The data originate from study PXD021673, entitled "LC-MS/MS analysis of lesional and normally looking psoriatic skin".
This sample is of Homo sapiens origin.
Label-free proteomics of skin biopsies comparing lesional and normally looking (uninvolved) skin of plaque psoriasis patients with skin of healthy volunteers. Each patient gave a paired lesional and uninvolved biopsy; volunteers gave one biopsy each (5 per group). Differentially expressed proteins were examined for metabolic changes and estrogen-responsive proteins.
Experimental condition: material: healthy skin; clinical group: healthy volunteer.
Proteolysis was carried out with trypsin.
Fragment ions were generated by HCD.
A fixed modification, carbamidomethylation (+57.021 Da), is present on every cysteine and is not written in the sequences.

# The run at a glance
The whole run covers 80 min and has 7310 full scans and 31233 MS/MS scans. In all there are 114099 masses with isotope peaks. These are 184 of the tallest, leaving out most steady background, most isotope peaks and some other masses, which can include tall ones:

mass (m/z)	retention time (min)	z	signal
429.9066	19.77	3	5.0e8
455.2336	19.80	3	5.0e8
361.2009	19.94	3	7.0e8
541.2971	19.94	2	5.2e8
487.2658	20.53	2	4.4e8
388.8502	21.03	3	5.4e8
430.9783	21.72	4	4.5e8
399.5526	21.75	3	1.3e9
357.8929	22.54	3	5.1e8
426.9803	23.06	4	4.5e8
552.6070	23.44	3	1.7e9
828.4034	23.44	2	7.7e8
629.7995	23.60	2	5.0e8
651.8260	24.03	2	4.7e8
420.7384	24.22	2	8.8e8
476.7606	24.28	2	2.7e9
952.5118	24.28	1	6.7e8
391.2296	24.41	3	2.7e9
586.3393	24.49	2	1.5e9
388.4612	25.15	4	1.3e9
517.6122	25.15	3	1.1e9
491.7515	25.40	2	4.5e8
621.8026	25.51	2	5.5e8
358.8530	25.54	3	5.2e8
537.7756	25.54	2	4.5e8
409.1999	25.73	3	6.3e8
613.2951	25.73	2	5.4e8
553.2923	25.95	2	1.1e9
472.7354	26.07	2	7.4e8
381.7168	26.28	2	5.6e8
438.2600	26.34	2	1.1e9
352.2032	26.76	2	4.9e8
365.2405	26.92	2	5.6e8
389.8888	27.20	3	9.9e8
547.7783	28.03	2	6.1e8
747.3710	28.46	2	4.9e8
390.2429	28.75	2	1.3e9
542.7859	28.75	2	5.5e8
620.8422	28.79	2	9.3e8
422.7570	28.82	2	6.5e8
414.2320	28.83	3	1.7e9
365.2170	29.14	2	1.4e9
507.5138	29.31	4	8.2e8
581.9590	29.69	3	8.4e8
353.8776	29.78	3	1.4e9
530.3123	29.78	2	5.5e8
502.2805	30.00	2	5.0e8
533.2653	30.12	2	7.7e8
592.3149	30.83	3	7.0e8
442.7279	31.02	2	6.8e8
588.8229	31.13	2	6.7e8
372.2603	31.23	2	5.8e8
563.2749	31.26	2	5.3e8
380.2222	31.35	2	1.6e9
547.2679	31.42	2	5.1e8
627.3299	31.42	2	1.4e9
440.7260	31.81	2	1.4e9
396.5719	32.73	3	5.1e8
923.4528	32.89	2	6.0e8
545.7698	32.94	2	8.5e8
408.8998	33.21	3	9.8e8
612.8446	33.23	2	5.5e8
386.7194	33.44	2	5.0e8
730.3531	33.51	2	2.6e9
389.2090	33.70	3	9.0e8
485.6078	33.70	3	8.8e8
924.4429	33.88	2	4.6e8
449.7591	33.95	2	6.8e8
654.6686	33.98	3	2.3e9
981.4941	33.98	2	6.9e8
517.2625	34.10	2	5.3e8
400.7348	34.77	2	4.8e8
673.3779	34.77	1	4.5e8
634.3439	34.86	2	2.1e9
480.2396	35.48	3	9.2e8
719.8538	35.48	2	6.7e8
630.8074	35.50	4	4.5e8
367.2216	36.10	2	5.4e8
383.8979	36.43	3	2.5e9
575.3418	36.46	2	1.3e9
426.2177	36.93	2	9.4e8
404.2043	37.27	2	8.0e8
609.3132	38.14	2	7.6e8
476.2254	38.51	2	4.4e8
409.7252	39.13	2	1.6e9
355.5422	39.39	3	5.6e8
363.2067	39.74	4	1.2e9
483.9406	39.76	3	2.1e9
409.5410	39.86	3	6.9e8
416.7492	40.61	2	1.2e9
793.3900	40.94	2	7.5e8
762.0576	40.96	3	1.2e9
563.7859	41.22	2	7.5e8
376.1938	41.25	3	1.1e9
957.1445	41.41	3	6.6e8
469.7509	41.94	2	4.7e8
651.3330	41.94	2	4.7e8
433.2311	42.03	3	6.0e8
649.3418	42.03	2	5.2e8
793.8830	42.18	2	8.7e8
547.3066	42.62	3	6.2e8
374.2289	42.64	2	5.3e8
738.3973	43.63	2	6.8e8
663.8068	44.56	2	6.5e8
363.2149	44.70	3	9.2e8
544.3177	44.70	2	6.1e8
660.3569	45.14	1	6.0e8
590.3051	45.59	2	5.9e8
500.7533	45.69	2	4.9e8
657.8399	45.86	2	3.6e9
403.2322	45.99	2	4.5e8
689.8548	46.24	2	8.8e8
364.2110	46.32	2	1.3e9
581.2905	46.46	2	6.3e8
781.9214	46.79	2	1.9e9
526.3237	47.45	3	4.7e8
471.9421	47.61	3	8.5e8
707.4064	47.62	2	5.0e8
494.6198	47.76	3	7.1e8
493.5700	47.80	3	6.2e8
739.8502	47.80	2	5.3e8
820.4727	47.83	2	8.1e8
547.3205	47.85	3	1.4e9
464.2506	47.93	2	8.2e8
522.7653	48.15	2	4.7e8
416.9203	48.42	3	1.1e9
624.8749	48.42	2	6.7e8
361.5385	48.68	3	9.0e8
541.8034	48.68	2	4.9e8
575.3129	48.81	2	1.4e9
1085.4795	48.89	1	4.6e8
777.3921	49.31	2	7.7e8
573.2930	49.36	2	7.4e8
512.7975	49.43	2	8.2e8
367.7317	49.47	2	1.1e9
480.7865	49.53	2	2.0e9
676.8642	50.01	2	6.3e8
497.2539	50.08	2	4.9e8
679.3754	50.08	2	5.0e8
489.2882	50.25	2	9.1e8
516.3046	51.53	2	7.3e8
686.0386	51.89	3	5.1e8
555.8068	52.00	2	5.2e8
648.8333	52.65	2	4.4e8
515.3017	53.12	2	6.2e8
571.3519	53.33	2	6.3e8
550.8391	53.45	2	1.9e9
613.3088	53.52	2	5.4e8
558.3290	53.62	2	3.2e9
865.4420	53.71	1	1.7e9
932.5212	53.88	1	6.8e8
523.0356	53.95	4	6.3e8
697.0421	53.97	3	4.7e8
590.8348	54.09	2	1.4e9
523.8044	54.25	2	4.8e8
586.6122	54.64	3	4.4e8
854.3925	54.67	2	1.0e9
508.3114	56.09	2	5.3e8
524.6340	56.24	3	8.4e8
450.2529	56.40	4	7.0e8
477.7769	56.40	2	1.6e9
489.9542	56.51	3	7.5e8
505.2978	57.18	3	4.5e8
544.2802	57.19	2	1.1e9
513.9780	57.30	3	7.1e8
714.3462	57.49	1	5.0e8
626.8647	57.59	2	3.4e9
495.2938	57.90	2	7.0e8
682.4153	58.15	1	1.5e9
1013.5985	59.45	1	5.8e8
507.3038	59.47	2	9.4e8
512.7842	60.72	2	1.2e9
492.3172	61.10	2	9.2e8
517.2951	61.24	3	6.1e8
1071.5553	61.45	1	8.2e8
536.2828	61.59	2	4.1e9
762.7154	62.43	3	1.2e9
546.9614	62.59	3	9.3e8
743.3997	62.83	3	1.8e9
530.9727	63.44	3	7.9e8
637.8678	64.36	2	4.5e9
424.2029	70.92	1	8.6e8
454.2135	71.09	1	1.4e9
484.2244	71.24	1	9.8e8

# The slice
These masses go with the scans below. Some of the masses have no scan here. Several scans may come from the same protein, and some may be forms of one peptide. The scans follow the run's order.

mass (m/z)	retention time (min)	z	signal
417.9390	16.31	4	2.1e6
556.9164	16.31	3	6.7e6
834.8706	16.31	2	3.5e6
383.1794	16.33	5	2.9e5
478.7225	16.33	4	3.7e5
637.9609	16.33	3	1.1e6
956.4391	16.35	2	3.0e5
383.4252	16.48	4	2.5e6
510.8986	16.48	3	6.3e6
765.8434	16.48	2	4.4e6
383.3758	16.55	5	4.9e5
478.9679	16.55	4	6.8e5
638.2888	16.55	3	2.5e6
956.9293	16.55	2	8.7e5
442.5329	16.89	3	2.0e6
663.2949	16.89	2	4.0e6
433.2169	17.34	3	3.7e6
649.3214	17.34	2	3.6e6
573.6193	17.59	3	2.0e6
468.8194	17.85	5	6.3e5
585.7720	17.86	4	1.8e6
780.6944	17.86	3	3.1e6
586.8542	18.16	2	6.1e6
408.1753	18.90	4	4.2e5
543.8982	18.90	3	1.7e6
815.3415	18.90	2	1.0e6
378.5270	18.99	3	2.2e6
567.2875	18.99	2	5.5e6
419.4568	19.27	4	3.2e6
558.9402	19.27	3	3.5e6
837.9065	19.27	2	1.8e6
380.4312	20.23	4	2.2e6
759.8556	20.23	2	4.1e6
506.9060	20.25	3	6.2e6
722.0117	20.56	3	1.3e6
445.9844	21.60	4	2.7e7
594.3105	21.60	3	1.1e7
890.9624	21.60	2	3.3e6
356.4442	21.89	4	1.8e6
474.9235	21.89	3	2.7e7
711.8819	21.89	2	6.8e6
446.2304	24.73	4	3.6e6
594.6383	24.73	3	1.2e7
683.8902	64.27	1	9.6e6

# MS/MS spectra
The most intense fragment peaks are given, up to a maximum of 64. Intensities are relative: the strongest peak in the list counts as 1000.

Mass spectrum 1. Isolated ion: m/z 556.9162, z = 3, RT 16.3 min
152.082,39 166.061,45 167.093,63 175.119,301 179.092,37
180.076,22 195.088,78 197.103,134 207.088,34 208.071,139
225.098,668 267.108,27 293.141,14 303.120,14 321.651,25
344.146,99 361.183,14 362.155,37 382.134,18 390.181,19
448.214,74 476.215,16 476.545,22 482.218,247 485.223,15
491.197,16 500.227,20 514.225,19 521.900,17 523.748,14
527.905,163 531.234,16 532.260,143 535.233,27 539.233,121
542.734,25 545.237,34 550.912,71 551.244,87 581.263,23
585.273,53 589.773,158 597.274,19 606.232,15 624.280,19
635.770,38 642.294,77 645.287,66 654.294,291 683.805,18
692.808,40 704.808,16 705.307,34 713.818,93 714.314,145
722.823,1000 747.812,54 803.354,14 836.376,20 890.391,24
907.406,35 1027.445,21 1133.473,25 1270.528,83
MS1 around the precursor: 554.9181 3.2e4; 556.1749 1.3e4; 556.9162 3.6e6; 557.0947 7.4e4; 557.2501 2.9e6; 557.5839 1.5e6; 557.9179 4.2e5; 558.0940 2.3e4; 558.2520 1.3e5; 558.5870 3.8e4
Leading candidate: SHHEDRAGHGHSADR [almost certain]
Source protein: Filaggrin (FLG, P20930)
Peak labels:
GH-28 internal: 167.093
y1: 175.119
GH internal: 195.088
a2: 197.103
b2-18: 207.088
b2: 225.098
HE internal: 267.108
y5(2+): 293.141
y6(2+): 321.651
b3-18: 344.146
y3: 361.183
b3: 362.155
HED internal: 382.134
y7(2+): 390.181
y4: 448.214
y13(3+): 482.218
b4: 491.197
b9(2+): 514.225
y10-17(2+): 523.748
y14(3+): 527.905
y10(2+): 532.260
b10(2+): 542.734
p-18(3+): 550.912
p-17(3+): 551.244
y11-17(2+): 581.263
y5: 585.273
y11(2+): 589.773
b5: 606.232
y6-18: 624.280
y6: 642.294
y12-18(2+): 645.287
y12(2+): 654.294
y13-18(2+): 713.818
y13-17(2+): 714.314
y13(2+): 722.823
b14(2+): 747.812
y8: 836.376
b8: 890.391
y9: 907.406
b9: 1027.445

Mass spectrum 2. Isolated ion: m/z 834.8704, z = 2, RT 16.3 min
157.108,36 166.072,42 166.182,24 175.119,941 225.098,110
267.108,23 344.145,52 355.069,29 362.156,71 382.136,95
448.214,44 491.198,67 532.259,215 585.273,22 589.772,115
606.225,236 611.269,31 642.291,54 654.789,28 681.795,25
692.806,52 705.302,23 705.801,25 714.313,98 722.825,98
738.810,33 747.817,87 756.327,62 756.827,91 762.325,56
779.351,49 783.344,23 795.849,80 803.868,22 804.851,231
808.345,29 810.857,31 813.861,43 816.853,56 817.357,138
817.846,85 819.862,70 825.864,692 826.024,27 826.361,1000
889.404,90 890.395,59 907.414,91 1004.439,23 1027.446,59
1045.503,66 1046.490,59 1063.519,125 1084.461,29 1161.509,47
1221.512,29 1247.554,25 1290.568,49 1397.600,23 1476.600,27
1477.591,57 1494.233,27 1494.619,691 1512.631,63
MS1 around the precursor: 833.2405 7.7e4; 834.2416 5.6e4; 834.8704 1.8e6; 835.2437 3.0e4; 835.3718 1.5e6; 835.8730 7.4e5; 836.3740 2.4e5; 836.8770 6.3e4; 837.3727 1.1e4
The same neutral mass as scan 1, at another charge and at about the same time. Recurring here: scan 1's y1, y4, y5, y6, y9, y10(2+), y11(2+) and y13(2+).
Leading candidate: SHHEDRAGHGHSADR [almost certain]
Source protein: Filaggrin (FLG, P20930)
Peak labels:
y1-18: 157.108
y1: 175.119
b2: 225.098
HE internal: 267.108
b3-18: 344.145
b3: 362.156
HED internal: 382.136
y4: 448.214
b4: 491.198
y10(2+): 532.259
y5: 585.273
y11(2+): 589.772
b5: 606.225
b11(2+): 611.269
y6: 642.291
b12(2+): 654.789
b13-17(2+): 681.795
y13-17(2+): 714.313
y13(2+): 722.825
b14-18(2+): 738.810
b14(2+): 747.817
b6: 762.325
y7: 779.351
p-18(2+): 825.864
p-17(2+): 826.361
y9-18: 889.404
b8: 890.395
y9: 907.414
b9: 1027.446
y10-18: 1045.503
y10-17: 1046.490
y10: 1063.519
b10: 1084.461
y11-17: 1161.509
b11: 1221.512
b14-18: 1476.600
b14-17: 1477.591
b14: 1494.619

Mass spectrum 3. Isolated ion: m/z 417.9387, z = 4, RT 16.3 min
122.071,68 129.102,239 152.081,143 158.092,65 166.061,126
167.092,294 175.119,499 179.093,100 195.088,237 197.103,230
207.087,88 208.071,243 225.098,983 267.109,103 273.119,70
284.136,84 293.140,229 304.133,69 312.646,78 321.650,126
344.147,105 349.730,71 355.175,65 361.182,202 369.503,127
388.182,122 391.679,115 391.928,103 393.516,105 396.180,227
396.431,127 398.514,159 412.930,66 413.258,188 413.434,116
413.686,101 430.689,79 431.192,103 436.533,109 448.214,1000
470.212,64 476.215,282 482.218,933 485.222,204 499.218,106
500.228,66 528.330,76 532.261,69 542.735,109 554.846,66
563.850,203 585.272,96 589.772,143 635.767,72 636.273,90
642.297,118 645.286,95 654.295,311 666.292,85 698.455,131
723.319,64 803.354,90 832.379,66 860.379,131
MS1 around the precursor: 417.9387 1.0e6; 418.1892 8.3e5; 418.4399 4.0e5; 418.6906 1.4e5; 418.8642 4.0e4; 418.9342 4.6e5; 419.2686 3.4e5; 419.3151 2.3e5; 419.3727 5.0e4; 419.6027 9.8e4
The same neutral mass as scan 2, in a different charge state and at about the same time. Recurring here: that scan's b2, y1, y4, y5, y6, y10(2+) and y11(2+).
Leading candidate: SHHEDRAGHGHSADR [almost certain]
Source protein: Filaggrin (FLG, P20930)
Peak labels:
y1-17: 158.092
GH-28 internal: 167.092
y1: 175.119
GH internal: 195.088
a2: 197.103
b2-18: 207.087
b2: 225.098
HE internal: 267.109
y2-17: 273.119
y5-18(2+): 284.136
y5(2+): 293.140
y6-18(2+): 312.646
y6(2+): 321.650
b3-18: 344.147
y10(3+): 355.175
y3: 361.182
y11(3+): 393.516
y14(4+): 396.180
y14(4+) M+1: 396.431
p-18(4+): 413.434
p-17(4+): 413.686
y4-17: 431.192
y12(3+): 436.533
y4: 448.214
y13(3+): 482.218
y10(2+): 532.261
b10(2+): 542.735
y5: 585.272
y11(2+): 589.772
y6: 642.297
y12-18(2+): 645.286
y12(2+): 654.295

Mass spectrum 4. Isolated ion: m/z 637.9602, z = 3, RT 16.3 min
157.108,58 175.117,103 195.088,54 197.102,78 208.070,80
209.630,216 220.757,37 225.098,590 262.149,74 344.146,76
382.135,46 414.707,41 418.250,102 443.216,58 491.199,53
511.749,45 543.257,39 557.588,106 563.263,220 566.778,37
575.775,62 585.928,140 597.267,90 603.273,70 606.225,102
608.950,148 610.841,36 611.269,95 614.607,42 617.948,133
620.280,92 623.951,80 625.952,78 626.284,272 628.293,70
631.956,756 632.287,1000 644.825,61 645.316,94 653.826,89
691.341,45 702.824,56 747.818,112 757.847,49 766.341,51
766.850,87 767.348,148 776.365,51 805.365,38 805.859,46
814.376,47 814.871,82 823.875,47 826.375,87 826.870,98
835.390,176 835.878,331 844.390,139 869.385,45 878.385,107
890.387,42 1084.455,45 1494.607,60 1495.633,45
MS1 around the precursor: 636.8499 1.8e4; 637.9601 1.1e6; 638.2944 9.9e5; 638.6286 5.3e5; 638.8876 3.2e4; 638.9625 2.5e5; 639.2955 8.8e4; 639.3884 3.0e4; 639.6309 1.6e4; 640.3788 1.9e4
Against scan 1, the neutral mass is about 243.13 Da heavier. The peaks in common include that scan's b2, b4, b5, b8, b14(2+) and y1. Shifted by that mass, divided by the ion's charge: scan 1's y4 to 691.341 (y6 here), y5(2+) to 414.707 (y7(2+) here), y6(2+) to 443.216 (y8(2+) here), y7(2+) to 511.749 (y9(2+) here), y10(2+) to 653.826 (y12(2+) here).
Leading candidate: SHHEDRAGHGHSADRSR [almost certain]
Source protein: Filaggrin (FLG, P20930)
Peak labels:
y1-18: 157.108
y1: 175.117
GH internal: 195.088
a2: 197.102
y3(2+): 209.630
b2: 225.098
y2: 262.149
b3-18: 344.146
HED internal: 382.135
y7(2+): 414.707
y3: 418.250
y8(2+): 443.216
b4: 491.199
y9(2+): 511.749
y15(3+): 563.263
y11-18(2+): 566.778
y11(2+): 575.775
b5: 606.225
y16(3+): 608.950
b11(2+): 611.269
p-18(3+): 631.956
p-17(3+): 632.287
y12-18(2+): 644.825
y12-17(2+): 645.316
y12(2+): 653.826
y6: 691.341
y13-17(2+): 702.824
b14(2+): 747.818
y14-18(2+): 766.850
y14-17(2+): 767.348
y15-18(2+): 835.390
y15-17(2+): 835.878
y15(2+): 844.390
b16(2+): 869.385
b8: 890.387
b10: 1084.455
b14: 1494.607

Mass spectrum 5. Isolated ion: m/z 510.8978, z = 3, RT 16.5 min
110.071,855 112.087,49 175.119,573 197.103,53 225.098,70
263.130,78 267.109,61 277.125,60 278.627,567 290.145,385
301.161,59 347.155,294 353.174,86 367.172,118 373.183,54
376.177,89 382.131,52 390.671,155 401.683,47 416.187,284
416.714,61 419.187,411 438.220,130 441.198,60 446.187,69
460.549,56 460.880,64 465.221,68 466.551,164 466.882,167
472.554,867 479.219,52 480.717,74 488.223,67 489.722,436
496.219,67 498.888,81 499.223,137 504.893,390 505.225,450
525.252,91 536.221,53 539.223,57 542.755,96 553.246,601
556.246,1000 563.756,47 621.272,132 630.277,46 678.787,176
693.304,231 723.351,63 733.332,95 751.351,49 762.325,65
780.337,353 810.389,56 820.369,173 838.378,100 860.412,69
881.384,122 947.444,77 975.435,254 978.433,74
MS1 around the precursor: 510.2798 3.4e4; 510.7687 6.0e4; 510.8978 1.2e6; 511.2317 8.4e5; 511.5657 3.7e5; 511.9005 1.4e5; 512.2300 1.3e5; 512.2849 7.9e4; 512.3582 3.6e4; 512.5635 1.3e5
Leading candidate: DGSRHPTSHHEDR [almost certain]
Source protein: Filaggrin (FLG, P20930)
Peak labels:
imm(H): 110.071
imm(R-17): 112.087
y1: 175.119
SH-28 internal: 197.103
SH internal: 225.098
HE internal: 267.109
b5(2+): 277.125
y4(2+): 278.627
y2: 290.145
GSR internal: 301.161
y5(2+): 347.155
b7-18(2+): 367.172
b7(2+): 376.177
y6(2+): 390.671
b4: 416.187
y3: 419.187
GSRH internal: 438.220
y7(2+): 441.198
y12(3+): 472.554
b9-18(2+): 479.219
y8-18(2+): 480.717
b9(2+): 488.223
y8(2+): 489.722
p-18(3+): 504.893
p-17(3+): 505.225
a5: 525.252
b5-17: 536.221
y4-17: 539.223
b5: 553.246
y4: 556.246
b11(2+): 621.272
b12(2+): 678.787
y5: 693.304
a7: 723.351
b7-18: 733.332
b7: 751.351
y6-18: 762.325
y6: 780.337
a8: 810.389
b8-18: 820.369
b8: 838.378
y7: 881.384
a9: 947.444
b9: 975.435
y8: 978.433

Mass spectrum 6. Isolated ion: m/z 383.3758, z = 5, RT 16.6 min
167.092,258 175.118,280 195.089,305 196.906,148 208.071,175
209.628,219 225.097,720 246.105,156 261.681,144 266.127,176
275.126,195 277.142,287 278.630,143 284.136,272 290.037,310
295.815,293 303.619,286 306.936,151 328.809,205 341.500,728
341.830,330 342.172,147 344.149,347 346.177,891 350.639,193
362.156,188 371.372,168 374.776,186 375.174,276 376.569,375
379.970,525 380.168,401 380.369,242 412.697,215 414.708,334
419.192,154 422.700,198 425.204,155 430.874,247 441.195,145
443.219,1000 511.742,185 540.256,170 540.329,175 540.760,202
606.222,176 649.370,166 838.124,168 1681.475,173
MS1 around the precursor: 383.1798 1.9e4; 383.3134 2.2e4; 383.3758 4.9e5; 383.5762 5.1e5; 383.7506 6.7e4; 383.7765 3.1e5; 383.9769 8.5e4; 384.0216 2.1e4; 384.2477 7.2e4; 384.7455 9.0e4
Leading candidate: SHHEDRAGHGHSADRSR via the M+1 peak [highly likely]
Source protein: Filaggrin (FLG, P20930)
Peak labels:
GH-28 internal: 167.092
y1: 175.118
GH internal: 195.089
y3(2+): 209.628
b2: 225.097
b4(2+): 246.105
AGH internal: 266.127
HH internal: 275.126
y8(3+): 295.815
b5(2+): 303.619
y9(3+): 341.500
b3-18: 344.149
y6(2+): 346.177
b3: 362.156
y7(2+): 414.708
y8(2+): 443.219
y9(2+): 511.742
y10(2+): 540.256
y10(2+) M+1: 540.760
b5: 606.222

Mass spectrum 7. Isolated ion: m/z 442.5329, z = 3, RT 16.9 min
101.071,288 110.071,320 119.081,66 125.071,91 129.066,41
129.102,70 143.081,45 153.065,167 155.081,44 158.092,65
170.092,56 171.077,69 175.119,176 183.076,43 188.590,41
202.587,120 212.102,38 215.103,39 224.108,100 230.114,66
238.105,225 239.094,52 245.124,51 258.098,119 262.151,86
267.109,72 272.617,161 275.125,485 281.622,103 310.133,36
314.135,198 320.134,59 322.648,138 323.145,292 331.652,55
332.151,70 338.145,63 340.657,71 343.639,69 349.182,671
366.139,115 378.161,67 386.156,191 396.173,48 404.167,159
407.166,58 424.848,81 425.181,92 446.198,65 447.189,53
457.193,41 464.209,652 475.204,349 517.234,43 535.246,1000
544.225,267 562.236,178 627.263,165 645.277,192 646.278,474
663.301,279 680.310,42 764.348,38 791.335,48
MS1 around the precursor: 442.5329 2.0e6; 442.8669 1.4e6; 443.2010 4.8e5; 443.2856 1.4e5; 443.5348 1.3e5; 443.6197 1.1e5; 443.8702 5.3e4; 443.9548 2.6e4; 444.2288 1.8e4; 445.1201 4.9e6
Leading candidate: HHEASTQADSSR [almost certain]
Source protein: Filaggrin (FLG, P20930)
Peak labels:
imm(Q): 101.071
imm(H): 110.071
y1-17: 158.092
y1: 175.119
b3(2+): 202.587
TQ-18 internal: 212.102
TQ internal: 230.114
b4(2+): 238.105
y2-17: 245.124
y2: 262.151
HE internal: 267.109
b5-18(2+): 272.617
b2: 275.125
b5(2+): 281.622
HEA-18 internal: 320.134
HEA internal: 338.145
y3: 349.182
b3-18: 386.156
b7(2+): 396.173
b3: 404.167
y4-18: 446.198
b4-18: 457.193
y4: 464.209
b4: 475.204
y5-18: 517.234
y5: 535.246
b5-18: 544.225
b5: 562.236
b6-18: 645.277
y6-17: 646.278
y6: 663.301
y7: 764.348
b7: 791.335

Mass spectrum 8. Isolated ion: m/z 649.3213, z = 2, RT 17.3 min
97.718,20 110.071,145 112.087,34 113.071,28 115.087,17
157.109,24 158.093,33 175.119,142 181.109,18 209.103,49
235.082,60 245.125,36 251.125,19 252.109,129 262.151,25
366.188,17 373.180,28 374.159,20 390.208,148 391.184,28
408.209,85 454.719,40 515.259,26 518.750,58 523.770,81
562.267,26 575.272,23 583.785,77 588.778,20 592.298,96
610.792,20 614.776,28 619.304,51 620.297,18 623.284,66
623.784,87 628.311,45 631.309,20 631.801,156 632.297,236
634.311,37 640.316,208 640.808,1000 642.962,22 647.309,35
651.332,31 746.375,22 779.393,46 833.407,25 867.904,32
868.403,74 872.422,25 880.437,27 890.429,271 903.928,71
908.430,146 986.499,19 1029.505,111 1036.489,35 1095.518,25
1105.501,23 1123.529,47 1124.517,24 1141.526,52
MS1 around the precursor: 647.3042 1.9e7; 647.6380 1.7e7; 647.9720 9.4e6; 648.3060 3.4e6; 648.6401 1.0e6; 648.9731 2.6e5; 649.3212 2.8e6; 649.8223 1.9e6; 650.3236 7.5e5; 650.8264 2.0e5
Leading candidate: NHRGSVQEQSR [almost certain]
Source protein: Filaggrin (FLG, P20930)
Peak labels:
imm(H): 110.071
imm(R-17): 112.087
y1-18: 157.109
y1-17: 158.093
y1: 175.119
b2-17: 235.082
y2-17: 245.125
b2: 252.109
y2: 262.151
y3-17: 373.180
y3: 390.208
b3-17: 391.184
b3: 408.209
b8(2+): 454.719
y9-17(2+): 515.259
b9(2+): 518.750
y9(2+): 523.770
b10(2+): 562.267
y10-17(2+): 583.785
y10(2+): 592.298
b6-17: 634.311
p-18(2+): 640.316
p-17(2+): 640.808
y5: 647.309
b6: 651.332
y6: 746.375
b7: 779.393
y7: 833.407
y8-18: 872.422
a8: 880.437
y8: 890.429
b8: 908.430
y9-17: 1029.505
b9: 1036.489
b10-18: 1105.501
b10: 1123.529

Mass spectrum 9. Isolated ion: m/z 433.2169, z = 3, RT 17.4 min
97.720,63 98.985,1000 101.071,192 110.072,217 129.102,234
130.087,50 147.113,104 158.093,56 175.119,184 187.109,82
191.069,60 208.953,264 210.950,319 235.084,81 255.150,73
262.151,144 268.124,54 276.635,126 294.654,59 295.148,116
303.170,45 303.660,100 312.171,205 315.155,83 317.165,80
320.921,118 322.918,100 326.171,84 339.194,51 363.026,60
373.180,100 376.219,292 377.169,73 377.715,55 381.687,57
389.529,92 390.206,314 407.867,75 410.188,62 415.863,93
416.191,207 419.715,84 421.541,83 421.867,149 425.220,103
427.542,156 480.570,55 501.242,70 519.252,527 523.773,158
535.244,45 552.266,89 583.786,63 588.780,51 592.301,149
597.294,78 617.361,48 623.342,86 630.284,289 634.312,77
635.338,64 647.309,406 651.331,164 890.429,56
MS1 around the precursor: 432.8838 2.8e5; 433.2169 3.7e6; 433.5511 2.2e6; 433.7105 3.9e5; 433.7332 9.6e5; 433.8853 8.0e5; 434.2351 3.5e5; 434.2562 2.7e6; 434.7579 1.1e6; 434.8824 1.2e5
Same neutral mass as scan 8, at another charge and at about the same time. The peaks in common include that scan's b6, y1, y2, y3, y5, y8, y9(2+) and y10(2+).
Leading candidate: NHRGSVQEQSR [almost certain]
Source protein: Filaggrin (FLG, P20930)
Peak labels:
imm(Q): 101.071
imm(H): 110.072
y1-17: 158.093
y1: 175.119
SV internal: 187.109
b2-17: 235.084
y2: 262.151
b5-17(2+): 268.124
b5(2+): 276.635
y5-18(2+): 315.155
b6-18(2+): 317.165
b6(2+): 326.171
y3-17: 373.180
b7-17(2+): 381.687
y3: 390.206
p-17(3+): 427.542
y4-18: 501.242
y4: 519.252
y9(2+): 523.773
b5-17: 535.244
b5: 552.266
y10-17(2+): 583.786
y10(2+): 592.301
y5-17: 630.284
b6-17: 634.312
y5: 647.309
b6: 651.331
y8: 890.429

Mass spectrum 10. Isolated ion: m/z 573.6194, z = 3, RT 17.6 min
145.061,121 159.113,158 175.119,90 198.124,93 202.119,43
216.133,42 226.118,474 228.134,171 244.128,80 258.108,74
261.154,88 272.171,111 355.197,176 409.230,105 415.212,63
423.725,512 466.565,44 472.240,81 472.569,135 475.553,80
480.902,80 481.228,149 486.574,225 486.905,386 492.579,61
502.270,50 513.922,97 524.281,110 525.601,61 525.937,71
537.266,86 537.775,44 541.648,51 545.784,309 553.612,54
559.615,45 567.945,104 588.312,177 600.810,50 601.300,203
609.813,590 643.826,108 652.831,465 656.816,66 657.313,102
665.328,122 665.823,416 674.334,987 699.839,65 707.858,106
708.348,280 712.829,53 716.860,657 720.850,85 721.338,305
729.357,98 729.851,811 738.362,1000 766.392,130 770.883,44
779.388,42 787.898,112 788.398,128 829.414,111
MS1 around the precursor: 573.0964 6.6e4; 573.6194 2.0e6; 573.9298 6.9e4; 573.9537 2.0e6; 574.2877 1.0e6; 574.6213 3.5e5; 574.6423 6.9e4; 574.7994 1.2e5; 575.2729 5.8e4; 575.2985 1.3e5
Leading candidate: GSVQEQSR(cit)HGSRHPR [highly likely]
Source protein: Filaggrin (FLG, P20930)
Peak labels:
b2: 145.061
y1: 175.119
a3: 216.133
b3-18: 226.118
VQ internal: 228.134
b3: 244.128
QE internal: 258.108
y2: 272.171
y6(2+): 355.197
y3: 409.230
y7-17(2+): 415.212
y7(2+): 423.725
y12(3+): 492.579
y8(2+): 502.270
y13(3+): 525.601
y13(3+) M+1: 525.937
y9-17(2+): 537.266
y9(2+): 545.784
p-17(3+): 567.945
y10-18(2+): 600.810
y10-17(2+): 601.300
y10(2+): 609.813
y11-18(2+): 665.328
y11-17(2+): 665.823
y11(2+): 674.334
y12-18(2+): 729.357
y12-17(2+): 729.851
y12(2+): 738.362
y13-17(2+): 779.388
y13(2+): 787.898
y13(2+) M+1: 788.398
y7-17: 829.414

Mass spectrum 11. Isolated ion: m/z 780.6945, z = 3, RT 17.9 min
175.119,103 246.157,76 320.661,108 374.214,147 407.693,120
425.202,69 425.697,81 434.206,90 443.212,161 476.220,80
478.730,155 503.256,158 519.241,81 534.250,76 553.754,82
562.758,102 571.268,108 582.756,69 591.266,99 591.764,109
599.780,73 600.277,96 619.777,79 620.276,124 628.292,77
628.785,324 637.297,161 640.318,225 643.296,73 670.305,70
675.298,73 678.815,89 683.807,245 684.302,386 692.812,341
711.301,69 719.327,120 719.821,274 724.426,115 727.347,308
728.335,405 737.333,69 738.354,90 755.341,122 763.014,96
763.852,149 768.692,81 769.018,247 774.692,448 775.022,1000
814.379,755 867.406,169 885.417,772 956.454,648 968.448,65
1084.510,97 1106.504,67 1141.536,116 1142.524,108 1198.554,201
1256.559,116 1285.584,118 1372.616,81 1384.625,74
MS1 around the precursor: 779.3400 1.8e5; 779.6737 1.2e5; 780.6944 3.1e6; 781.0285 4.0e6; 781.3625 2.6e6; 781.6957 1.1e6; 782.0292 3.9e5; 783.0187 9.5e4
Leading candidate: QSGTRHAETSSGGQAASSHEQAR [almost certain]
Source protein: Filaggrin (FLG, P20930)
Peak labels:
y1: 175.119
y2: 246.157
y5(2+): 320.661
y3: 374.214
y7(2+): 407.693
b8-18(2+): 425.202
b8-17(2+): 425.697
b8(2+): 434.206
y8(2+): 443.212
b9-17(2+): 476.220
y9(2+): 478.730
y4: 503.256
b10-18(2+): 519.241
y10-17(2+): 534.250
b11-18(2+): 562.758
y11(2+): 571.268
b12-18(2+): 591.266
b12-17(2+): 591.764
y12(2+): 599.780
b12(2+): 600.277
b13-18(2+): 619.777
b13-17(2+): 620.276
b13(2+): 628.785
y5: 640.318
y13(2+): 643.296
b14-18(2+): 683.807
b14-17(2+): 684.302
b14(2+): 692.812
b15-18(2+): 719.327
b15-17(2+): 719.821
y6: 727.347
b15(2+): 728.335
y15(2+): 737.333
b16-17(2+): 755.341
b16(2+): 763.852
p-18(3+): 774.692
p-17(3+): 775.022
y7: 814.379
b8: 867.406
y8: 885.417
y9: 956.454
b9: 968.448
y10: 1084.510
y22(2+): 1106.504
y11: 1141.536
b11: 1142.524
y12: 1198.554
b13: 1256.559
y13: 1285.584
y14: 1372.616
b14: 1384.625

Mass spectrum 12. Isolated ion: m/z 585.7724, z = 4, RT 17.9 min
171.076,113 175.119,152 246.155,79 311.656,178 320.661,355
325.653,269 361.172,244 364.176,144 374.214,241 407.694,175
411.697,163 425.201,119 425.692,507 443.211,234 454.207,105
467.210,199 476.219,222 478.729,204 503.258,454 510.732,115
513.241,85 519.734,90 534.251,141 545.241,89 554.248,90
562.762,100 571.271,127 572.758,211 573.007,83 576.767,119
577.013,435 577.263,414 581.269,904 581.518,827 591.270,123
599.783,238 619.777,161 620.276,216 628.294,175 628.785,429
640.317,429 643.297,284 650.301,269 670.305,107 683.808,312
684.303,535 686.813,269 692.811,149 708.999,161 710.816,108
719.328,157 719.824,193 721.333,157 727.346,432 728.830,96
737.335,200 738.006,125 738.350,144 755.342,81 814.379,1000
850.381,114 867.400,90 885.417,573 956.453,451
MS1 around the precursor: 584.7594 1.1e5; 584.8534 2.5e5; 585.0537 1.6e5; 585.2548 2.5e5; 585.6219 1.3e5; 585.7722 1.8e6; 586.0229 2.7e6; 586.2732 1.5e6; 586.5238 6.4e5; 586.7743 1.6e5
Same neutral mass as scan 11, at another charge and at about the same time. The peaks in common include scan 11's y8, y8(2+), y9, y9(2+), y11(2+), y12(2+), y13(2+) and y15(2+).
Leading candidate: QSGTRHAETSSGGQAASSHEQAR [almost certain]
Source protein: Filaggrin (FLG, P20930)
Peak labels:
y1: 175.119
y2: 246.155
y5-18(2+): 311.656
y5(2+): 320.661
b6-17(2+): 325.653
b7-17(2+): 361.172
y6(2+): 364.176
y3: 374.214
y7(2+): 407.694
b8-18(2+): 425.201
b8-17(2+): 425.692
y8(2+): 443.211
b9-17(2+): 476.219
y9(2+): 478.729
y4: 503.258
b5-17: 513.241
b10-17(2+): 519.734
y10-17(2+): 534.251
b11-18(2+): 562.762
y11(2+): 571.271
p-18(4+): 581.269
p-17(4+): 581.518
b12-18(2+): 591.270
y12(2+): 599.783
b13-18(2+): 619.777
b13-17(2+): 620.276
b13(2+): 628.785
y5: 640.317
y13(2+): 643.297
b6-17: 650.301
b14-18(2+): 683.808
b14-17(2+): 684.303
y14(2+): 686.813
b14(2+): 692.811
y21(3+): 708.999
b15-18(2+): 719.328
b15-17(2+): 719.824
b7-17: 721.333
y6: 727.346
y15-17(2+): 728.830
y15(2+): 737.335
y22(3+): 738.006
b16-17(2+): 755.342
y7: 814.379
b8-17: 850.381
b8: 867.400
y8: 885.417
y9: 956.453

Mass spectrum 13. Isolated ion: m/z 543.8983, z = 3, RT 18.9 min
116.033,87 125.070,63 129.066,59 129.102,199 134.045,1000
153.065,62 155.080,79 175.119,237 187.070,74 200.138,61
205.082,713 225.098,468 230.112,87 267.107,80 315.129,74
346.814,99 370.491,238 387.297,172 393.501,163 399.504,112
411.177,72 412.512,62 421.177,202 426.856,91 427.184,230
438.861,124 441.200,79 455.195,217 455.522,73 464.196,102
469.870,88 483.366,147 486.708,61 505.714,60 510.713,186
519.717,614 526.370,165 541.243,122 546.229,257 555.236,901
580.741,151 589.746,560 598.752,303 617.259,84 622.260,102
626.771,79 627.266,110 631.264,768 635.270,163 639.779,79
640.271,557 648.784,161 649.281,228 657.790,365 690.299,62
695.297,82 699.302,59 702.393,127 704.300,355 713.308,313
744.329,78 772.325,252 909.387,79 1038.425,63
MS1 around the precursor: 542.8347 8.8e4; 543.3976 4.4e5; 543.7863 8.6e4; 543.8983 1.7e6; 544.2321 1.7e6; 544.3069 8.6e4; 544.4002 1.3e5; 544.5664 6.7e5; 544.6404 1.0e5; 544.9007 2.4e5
Leading candidate: HSWSHHHEASTQAD [almost certain]
Source protein: Filaggrin (FLG, P20930)
Peak labels:
y1-18: 116.033
y1: 134.045
y2-18: 187.070
y2: 205.082
b2: 225.098
TQ internal: 230.112
HE internal: 267.107
y3-18: 315.129
b3: 411.177
b7(2+): 455.195
b8-18(2+): 510.713
b8(2+): 519.717
b9-18(2+): 546.229
b9(2+): 555.236
b10-18(2+): 589.746
b10(2+): 598.752
b5-18: 617.259
b5: 635.270
b11-18(2+): 640.271
b11(2+): 649.281
b12-18(2+): 704.300
b12(2+): 713.308
a6: 744.329
b6: 772.325
b7: 909.387
b8: 1038.425

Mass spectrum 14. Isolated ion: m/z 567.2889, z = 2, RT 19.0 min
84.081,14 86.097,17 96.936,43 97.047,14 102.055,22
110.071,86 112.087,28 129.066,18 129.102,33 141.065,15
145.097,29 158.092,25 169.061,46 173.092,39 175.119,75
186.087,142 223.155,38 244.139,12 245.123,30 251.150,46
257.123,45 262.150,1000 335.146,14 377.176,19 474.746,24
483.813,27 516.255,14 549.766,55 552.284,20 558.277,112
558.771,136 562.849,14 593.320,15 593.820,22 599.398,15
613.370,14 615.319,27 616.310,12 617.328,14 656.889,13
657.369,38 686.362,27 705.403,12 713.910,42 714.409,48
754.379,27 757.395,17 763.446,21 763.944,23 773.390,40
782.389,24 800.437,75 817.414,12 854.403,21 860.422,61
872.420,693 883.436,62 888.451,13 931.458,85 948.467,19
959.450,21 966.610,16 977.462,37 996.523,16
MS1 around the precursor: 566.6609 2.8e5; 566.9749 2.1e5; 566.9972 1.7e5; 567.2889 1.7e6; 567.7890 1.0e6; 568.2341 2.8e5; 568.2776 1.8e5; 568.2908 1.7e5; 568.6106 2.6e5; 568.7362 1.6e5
Leading candidate: GQASSAVRDSR [almost certain]
Source protein: Filaggrin (FLG, P20930)
Peak labels:
imm(R-17): 112.087
a2: 158.092
b2-17: 169.061
y1: 175.119
b2: 186.087
y2-18: 244.139
y2-17: 245.123
b3: 257.123
y2: 262.150
y3: 377.176
y9(2+): 474.746
y4-17: 516.255
p-18(2+): 558.277
p-17(2+): 558.771
y5-17: 615.319
y6-17: 686.362
b8: 757.395
y7-17: 773.390
b9-18: 854.403
y8-17: 860.422
b9: 872.420
y9-17: 931.458
b10: 959.450

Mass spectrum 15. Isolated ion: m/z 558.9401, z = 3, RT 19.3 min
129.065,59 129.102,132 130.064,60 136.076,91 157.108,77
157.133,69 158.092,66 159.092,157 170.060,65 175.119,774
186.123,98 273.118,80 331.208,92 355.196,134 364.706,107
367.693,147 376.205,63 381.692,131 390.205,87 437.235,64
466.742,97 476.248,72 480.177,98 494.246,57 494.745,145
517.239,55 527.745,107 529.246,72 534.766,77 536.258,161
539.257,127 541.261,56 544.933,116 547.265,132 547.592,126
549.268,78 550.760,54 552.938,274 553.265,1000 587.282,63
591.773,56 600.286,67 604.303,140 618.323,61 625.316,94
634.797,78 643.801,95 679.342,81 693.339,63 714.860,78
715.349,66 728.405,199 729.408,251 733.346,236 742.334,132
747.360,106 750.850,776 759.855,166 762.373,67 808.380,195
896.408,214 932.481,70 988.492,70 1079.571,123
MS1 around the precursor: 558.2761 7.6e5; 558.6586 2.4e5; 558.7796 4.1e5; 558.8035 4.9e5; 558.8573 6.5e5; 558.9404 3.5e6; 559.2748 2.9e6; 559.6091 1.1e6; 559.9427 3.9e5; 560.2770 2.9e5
Leading candidate: RGRQGSHYEQSVDR [almost certain]
Source protein: Filaggrin (FLG, P20930)
Peak labels:
imm(Y): 136.076
y1-18: 157.108
y1-17: 158.092
y1: 175.119
y2-17: 273.118
b7-17(2+): 381.692
b7(2+): 390.205
y4: 476.248
y8(2+): 517.239
b9-17(2+): 527.745
b9(2+): 536.258
p-18(3+): 552.938
p-17(3+): 553.265
y5-17: 587.282
b10-17(2+): 591.773
b10(2+): 600.286
y5: 604.303
b6-17: 625.316
b11-18(2+): 634.797
b11(2+): 643.801
b12(2+): 693.339
y6: 733.346
b13-17(2+): 742.334
b13(2+): 750.850
y13(2+): 759.855
b7-17: 762.373
y7: 896.408

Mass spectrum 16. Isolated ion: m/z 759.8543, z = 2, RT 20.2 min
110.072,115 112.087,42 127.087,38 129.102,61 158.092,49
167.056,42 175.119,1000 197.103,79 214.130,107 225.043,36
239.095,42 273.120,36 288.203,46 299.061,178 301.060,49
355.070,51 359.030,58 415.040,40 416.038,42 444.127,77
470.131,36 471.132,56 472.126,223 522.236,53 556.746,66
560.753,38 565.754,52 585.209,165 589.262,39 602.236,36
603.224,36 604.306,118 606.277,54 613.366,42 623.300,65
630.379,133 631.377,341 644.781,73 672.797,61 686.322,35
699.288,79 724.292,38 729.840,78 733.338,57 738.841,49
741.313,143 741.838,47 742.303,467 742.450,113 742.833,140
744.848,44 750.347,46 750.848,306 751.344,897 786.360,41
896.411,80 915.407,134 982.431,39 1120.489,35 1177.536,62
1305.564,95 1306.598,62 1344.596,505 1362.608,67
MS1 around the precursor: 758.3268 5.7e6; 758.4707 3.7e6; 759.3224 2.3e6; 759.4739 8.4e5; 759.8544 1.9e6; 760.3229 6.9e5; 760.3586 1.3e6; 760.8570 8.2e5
Relative to scan 15, the neutral mass is about 156.10 Da lighter. Recurring here: scan 15's y1, y5, y6 and y7. Moved by the same mass, divided by the ion's charge: scan 15's b10(2+) to 522.236 (b9(2+) here), b11(2+) to 565.754 (b10(2+) here), b13(2+) to 672.797 (b12(2+) here).
Leading candidate: GRQGSHYEQSVDR [almost certain]
Source protein: Filaggrin (FLG, P20930)
Peak labels:
imm(H): 110.072
imm(R-17): 112.087
y1-17: 158.092
y1: 175.119
b2-17: 197.103
b2: 214.130
y2-17: 273.120
b9(2+): 522.236
b10-18(2+): 556.746
y9(2+): 560.753
b10(2+): 565.754
y10(2+): 589.262
y5: 604.306
b6-17: 606.277
b6: 623.300
y11-17(2+): 644.781
b12(2+): 672.797
y6: 733.338
p-18(2+): 750.848
p-17(2+): 751.344
b7: 786.360
y7: 896.411
b8: 915.407
y9: 1120.489
y10: 1177.536
y11: 1305.564
b12: 1344.596

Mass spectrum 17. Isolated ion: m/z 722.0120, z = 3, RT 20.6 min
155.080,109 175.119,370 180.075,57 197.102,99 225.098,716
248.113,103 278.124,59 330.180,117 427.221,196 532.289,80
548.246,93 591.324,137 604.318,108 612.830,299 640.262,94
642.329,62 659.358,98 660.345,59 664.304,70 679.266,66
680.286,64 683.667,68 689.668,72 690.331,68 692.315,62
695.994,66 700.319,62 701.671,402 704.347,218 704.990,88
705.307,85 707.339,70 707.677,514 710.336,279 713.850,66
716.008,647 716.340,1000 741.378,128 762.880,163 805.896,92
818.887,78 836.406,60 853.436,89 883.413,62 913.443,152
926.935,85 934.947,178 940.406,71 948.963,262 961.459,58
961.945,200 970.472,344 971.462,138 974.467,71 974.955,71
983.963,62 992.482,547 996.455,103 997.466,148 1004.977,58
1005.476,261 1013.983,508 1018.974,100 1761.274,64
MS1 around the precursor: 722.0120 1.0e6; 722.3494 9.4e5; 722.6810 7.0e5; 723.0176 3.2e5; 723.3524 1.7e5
Leading candidate: HSASQEGQDTIR(cit)GHPGSSRR [less likely]
Source protein: Filaggrin (FLG, P20930), if the peptide is right
Peak labels:
PG internal: 155.080
y1: 175.119
a2: 197.102
b2: 225.098
b3-18: 278.124
y6(2+): 330.180
y8(2+): 427.221
y11-17(2+): 604.318
y11(2+): 612.830
b6: 640.262
y6-17: 642.329
y6: 659.358
p-18(3+): 716.008
p-17(3+): 716.340
y14(2+): 762.880
y15-17(2+): 818.887
y8-17: 836.406
y8: 853.436
y17(2+): 934.947
y18-18(2+): 961.459
y18-17(2+): 961.945
y18(2+): 970.472
y19-18(2+): 1004.977
y19-17(2+): 1005.476
y19(2+): 1013.983

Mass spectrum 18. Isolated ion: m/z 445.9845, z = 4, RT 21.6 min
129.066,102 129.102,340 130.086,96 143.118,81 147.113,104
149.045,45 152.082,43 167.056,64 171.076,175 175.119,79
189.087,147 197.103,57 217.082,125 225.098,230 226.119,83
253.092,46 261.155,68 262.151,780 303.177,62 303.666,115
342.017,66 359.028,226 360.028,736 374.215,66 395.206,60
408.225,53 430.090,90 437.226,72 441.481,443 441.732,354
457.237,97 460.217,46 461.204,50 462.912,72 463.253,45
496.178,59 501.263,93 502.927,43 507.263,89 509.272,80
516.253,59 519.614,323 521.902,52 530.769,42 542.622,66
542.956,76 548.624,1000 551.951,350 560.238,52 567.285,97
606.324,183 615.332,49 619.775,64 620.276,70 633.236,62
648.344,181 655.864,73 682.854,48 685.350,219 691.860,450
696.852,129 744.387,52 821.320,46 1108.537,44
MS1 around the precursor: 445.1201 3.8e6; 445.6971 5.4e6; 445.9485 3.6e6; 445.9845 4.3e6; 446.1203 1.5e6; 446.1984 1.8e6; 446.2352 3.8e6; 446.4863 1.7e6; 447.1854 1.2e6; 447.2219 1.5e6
Leading candidate: HSGIPRGQASSAVRDSR [highly likely]
Source protein: Filaggrin (FLG, P20930)
Peak labels:
y1: 175.119
a2: 197.103
b2: 225.098
y2: 262.151
b4: 395.206
p-18(4+): 441.481
p-17(4+): 441.732
y13(3+): 462.912
b15(3+): 507.263
y4-17: 516.253
y15(3+): 519.614
b11-18(2+): 530.769
y16(3+): 548.624
y11(2+): 567.285
y13-17(2+): 685.350

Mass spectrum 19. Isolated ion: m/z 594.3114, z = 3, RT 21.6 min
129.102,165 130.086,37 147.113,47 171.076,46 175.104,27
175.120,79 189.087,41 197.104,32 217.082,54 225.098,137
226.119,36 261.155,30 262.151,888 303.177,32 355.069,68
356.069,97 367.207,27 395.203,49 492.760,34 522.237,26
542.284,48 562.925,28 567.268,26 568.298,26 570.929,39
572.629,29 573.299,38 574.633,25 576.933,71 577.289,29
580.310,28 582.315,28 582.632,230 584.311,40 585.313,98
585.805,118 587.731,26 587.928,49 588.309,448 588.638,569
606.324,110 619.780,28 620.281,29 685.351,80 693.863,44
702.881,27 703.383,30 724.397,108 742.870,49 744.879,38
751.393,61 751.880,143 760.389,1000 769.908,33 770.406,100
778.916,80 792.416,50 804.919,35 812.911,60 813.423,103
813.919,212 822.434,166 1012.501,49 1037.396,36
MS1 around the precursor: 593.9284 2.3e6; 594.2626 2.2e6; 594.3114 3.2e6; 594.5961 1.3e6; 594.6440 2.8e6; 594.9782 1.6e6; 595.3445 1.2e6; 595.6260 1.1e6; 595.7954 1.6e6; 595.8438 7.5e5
The same neutral mass as scan 18, in a different charge state and at about the same time. The peaks in common include scan 18's b2, b4, y1 and y2.
Leading candidate: HSGIPRGQASSAVRDSR [highly likely]
Source protein: Filaggrin (FLG, P20930)
Peak labels:
y1: 175.120
a2: 197.104
b2: 225.098
y2: 262.151
a4: 367.207
b4: 395.203
p-18(3+): 588.309
p-17(3+): 588.638
y13-17(2+): 685.351
y13(2+): 693.863
b14(2+): 702.881
y6: 703.383
b15-17(2+): 751.880
b15(2+): 760.389
y15-18(2+): 769.908
y15-17(2+): 770.406
y15(2+): 778.916
y16-18(2+): 813.423
y16-17(2+): 813.919
y16(2+): 822.434

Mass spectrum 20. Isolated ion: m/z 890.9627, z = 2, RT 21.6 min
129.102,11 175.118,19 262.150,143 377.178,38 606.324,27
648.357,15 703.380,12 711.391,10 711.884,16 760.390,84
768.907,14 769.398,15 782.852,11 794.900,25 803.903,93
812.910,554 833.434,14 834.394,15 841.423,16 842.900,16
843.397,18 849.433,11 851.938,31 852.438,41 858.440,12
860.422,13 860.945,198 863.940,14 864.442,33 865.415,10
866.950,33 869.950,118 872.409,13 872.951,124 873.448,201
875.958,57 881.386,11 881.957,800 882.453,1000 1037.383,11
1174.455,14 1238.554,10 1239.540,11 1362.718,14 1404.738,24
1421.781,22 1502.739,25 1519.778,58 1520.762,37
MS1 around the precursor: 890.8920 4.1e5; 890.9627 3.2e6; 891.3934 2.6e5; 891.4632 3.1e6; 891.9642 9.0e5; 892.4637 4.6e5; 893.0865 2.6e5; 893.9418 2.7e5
The same neutral mass as scan 19, in a different charge state and at about the same time. Recurring here: scan 19's b15(2+), y1, y2 and y6.
Leading candidate: HSGIPRGQASSAVRDSR [highly likely]
Source protein: Filaggrin (FLG, P20930)
Peak labels:
y1: 175.118
y2: 262.150
y3: 377.178
b6: 648.357
y6: 703.380
b15(2+): 760.390
b16-18(2+): 794.900
b16(2+): 803.903
b8: 833.434
y8-17: 860.422
p-18(2+): 881.957
p-17(2+): 882.453
b14: 1404.738
b15-17: 1502.739
b15: 1519.778
Likely co-fragmented peptide: TDTSHHDQDHPTFNK/2 at m/z 890.39, with y5 606.324, b9 1037.383, b10 1174.455, y10 1238.554

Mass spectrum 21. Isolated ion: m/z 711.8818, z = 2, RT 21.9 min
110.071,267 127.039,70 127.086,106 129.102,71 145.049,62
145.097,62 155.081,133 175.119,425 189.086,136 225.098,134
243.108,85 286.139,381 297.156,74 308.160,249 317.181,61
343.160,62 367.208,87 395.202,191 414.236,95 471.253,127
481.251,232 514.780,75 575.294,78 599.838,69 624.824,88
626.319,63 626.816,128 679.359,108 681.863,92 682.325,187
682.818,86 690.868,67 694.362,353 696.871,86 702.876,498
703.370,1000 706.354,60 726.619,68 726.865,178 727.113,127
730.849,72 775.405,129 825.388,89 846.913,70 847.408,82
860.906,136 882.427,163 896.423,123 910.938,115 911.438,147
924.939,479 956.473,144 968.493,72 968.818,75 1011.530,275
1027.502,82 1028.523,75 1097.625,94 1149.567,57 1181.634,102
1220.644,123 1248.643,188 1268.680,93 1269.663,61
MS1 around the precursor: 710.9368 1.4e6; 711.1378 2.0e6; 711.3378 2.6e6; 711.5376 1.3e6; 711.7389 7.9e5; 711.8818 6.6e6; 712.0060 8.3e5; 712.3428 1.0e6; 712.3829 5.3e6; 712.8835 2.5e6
Relative to scan 18, the neutral mass is about 358.16 Da lighter. Shared peaks include that scan's b2, b4 and y1.
Leading candidate: HSGIPRGQASSAVR [highly likely]
Source protein: Filaggrin (FLG, P20930)
Peak labels:
imm(H): 110.071
y1: 175.119
b2: 225.098
a4: 367.208
b4: 395.202
y10(2+): 514.780
b12(2+): 575.294
y12(2+): 599.838
b13(2+): 624.824
p-18(2+): 702.876
p-17(2+): 703.370
y8: 775.405
y10-17: 1011.530
b12: 1149.567
y12-17: 1181.634
a13: 1220.644
b13: 1248.643
y13-17: 1268.680

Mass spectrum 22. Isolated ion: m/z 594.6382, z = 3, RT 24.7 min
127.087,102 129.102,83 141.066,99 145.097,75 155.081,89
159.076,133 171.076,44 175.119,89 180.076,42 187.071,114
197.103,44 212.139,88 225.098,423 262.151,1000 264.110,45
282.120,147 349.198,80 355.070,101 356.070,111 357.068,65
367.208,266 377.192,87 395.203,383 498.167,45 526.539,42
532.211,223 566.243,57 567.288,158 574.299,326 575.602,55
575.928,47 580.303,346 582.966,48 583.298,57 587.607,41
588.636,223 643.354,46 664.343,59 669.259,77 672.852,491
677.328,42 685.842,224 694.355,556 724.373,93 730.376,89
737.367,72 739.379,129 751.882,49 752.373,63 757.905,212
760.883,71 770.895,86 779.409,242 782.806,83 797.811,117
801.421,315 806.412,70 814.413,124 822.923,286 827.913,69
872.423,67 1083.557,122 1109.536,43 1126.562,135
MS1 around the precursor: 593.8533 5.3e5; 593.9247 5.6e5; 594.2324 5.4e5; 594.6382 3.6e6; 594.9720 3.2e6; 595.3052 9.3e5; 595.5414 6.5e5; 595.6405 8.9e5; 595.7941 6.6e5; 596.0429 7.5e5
Leading candidate: HSGIPR(cit)GQASSAVRDSR [about even]
Source protein: Filaggrin (FLG, P20930), if the peptide is right
Peak labels:
AS-18 internal: 141.066
AS internal: 159.076
y1: 175.119
a2: 197.103
b2: 225.098
y2: 262.151
b3-18: 264.110
b3: 282.120
a4: 367.208
b4-18: 377.192
b4: 395.203
y11(2+): 567.288
p-18(3+): 588.636
y13-17(2+): 685.842
y13(2+): 694.355
b15-18(2+): 751.882
b15-17(2+): 752.373
b15(2+): 760.883
y15-17(2+): 770.895
y15(2+): 779.409
y16-17(2+): 814.413
y16(2+): 822.923

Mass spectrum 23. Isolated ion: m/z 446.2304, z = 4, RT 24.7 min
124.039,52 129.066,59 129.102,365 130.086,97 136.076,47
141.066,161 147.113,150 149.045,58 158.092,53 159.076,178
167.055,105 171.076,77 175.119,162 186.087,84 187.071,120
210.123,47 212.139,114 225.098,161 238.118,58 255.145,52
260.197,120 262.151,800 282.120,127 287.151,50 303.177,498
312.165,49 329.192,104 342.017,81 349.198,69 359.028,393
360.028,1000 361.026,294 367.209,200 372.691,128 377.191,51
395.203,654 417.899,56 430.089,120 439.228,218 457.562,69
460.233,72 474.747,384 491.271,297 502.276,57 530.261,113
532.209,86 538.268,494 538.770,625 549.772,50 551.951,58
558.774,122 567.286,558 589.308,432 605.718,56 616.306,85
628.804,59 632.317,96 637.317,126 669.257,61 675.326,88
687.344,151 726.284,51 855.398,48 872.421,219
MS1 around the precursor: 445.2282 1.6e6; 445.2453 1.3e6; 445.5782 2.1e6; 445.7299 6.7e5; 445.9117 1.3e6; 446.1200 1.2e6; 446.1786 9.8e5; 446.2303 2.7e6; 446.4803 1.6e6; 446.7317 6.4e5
Leading candidate: HSGIPRGQ(deam)ASSAVRDSR [about even]; HSGIPRGQASSAVRDSR via the M+1 peak [about even]
Source protein: Filaggrin (FLG, P20930)
Peak labels, assuming the first:
y1-17: 158.092
y1: 175.119
b2: 225.098
y2: 262.151
b3: 282.120
a4: 367.209
b4-18: 377.191
b4: 395.203
y8(2+): 439.228
y9(2+): 474.747
y10-18(2+): 530.261
y11-18(2+): 558.774
b13-18(2+): 616.306
y12-17(2+): 637.317

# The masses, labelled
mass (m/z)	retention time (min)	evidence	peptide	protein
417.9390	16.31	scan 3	SHHEDRAGHGHSADR	FLG
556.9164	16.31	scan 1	SHHEDRAGHGHSADR	FLG
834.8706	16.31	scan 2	SHHEDRAGHGHSADR	FLG
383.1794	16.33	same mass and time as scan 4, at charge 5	SHHEDRAGHGHSADRSR	FLG
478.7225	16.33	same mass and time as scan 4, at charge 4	SHHEDRAGHGHSADRSR	FLG
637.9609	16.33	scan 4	SHHEDRAGHGHSADRSR	FLG
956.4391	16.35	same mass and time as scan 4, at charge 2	SHHEDRAGHGHSADRSR	FLG
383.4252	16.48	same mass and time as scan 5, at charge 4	DGSRHPTSHHEDR	FLG
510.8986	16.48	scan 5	DGSRHPTSHHEDR	FLG
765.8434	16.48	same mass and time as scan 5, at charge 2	DGSRHPTSHHEDR	FLG
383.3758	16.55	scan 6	SHHEDRAGHGHSADRSR via the M+1 peak	FLG
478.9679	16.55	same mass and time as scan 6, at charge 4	SHHEDRAGHGHSADRSR via the M+1 peak	FLG
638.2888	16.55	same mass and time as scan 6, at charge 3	SHHEDRAGHGHSADRSR via the M+1 peak	FLG
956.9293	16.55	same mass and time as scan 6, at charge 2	SHHEDRAGHGHSADRSR via the M+1 peak	FLG
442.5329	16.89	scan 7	HHEASTQADSSR	FLG
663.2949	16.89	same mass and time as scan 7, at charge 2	HHEASTQADSSR	FLG
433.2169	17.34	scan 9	NHRGSVQEQSR	FLG
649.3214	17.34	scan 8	NHRGSVQEQSR	FLG
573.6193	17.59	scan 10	GSVQEQSR(cit)HGSRHPR	FLG
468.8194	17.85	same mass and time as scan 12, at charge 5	QSGTRHAETSSGGQAASSHEQAR	FLG
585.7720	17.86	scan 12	QSGTRHAETSSGGQAASSHEQAR	FLG
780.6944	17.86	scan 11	QSGTRHAETSSGGQAASSHEQAR	FLG
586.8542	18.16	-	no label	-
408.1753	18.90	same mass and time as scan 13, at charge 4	HSWSHHHEASTQAD	FLG
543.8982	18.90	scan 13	HSWSHHHEASTQAD	FLG
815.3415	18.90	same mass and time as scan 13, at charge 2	HSWSHHHEASTQAD	FLG
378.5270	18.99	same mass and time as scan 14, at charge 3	GQASSAVRDSR	FLG
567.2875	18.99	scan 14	GQASSAVRDSR	FLG
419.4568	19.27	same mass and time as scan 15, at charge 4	RGRQGSHYEQSVDR	FLG
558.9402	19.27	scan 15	RGRQGSHYEQSVDR	FLG
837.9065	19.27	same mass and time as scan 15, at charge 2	RGRQGSHYEQSVDR	FLG
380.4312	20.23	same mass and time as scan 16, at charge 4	GRQGSHYEQSVDR	FLG
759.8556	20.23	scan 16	GRQGSHYEQSVDR	FLG
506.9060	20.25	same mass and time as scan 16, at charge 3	GRQGSHYEQSVDR	FLG
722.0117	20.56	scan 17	HSASQEGQDTIR(cit)GHPGSSRR (only a guess)	FLG, if the peptide is right
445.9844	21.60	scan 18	HSGIPRGQASSAVRDSR	FLG
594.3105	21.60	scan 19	HSGIPRGQASSAVRDSR	FLG
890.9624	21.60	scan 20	HSGIPRGQASSAVRDSR	FLG
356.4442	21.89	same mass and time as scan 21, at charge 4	HSGIPRGQASSAVR	FLG
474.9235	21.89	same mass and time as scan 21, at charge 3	HSGIPRGQASSAVR	FLG
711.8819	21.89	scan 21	HSGIPRGQASSAVR	FLG
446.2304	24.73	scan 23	HSGIPRGQ(deam)ASSAVRDSR (uncertain)	FLG
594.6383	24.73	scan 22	HSGIPR(cit)GQASSAVRDSR (only a guess)	FLG, if the peptide is right
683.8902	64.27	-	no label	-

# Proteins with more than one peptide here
- Scans 1, 2, 3, 4, 5, 6, 7, 8, 9, 10, 11, 12, 13, 14, 15, 16, 18, 19, 20, 21 and 23: 13 peptides of Filaggrin (FLG, P20930). These scans cover residues 3238-3295, 3315-3331, 3443-3456, 3501-3517 and 3573-3585 of its 4061 residues. Scans 17 and 22 may belong here too.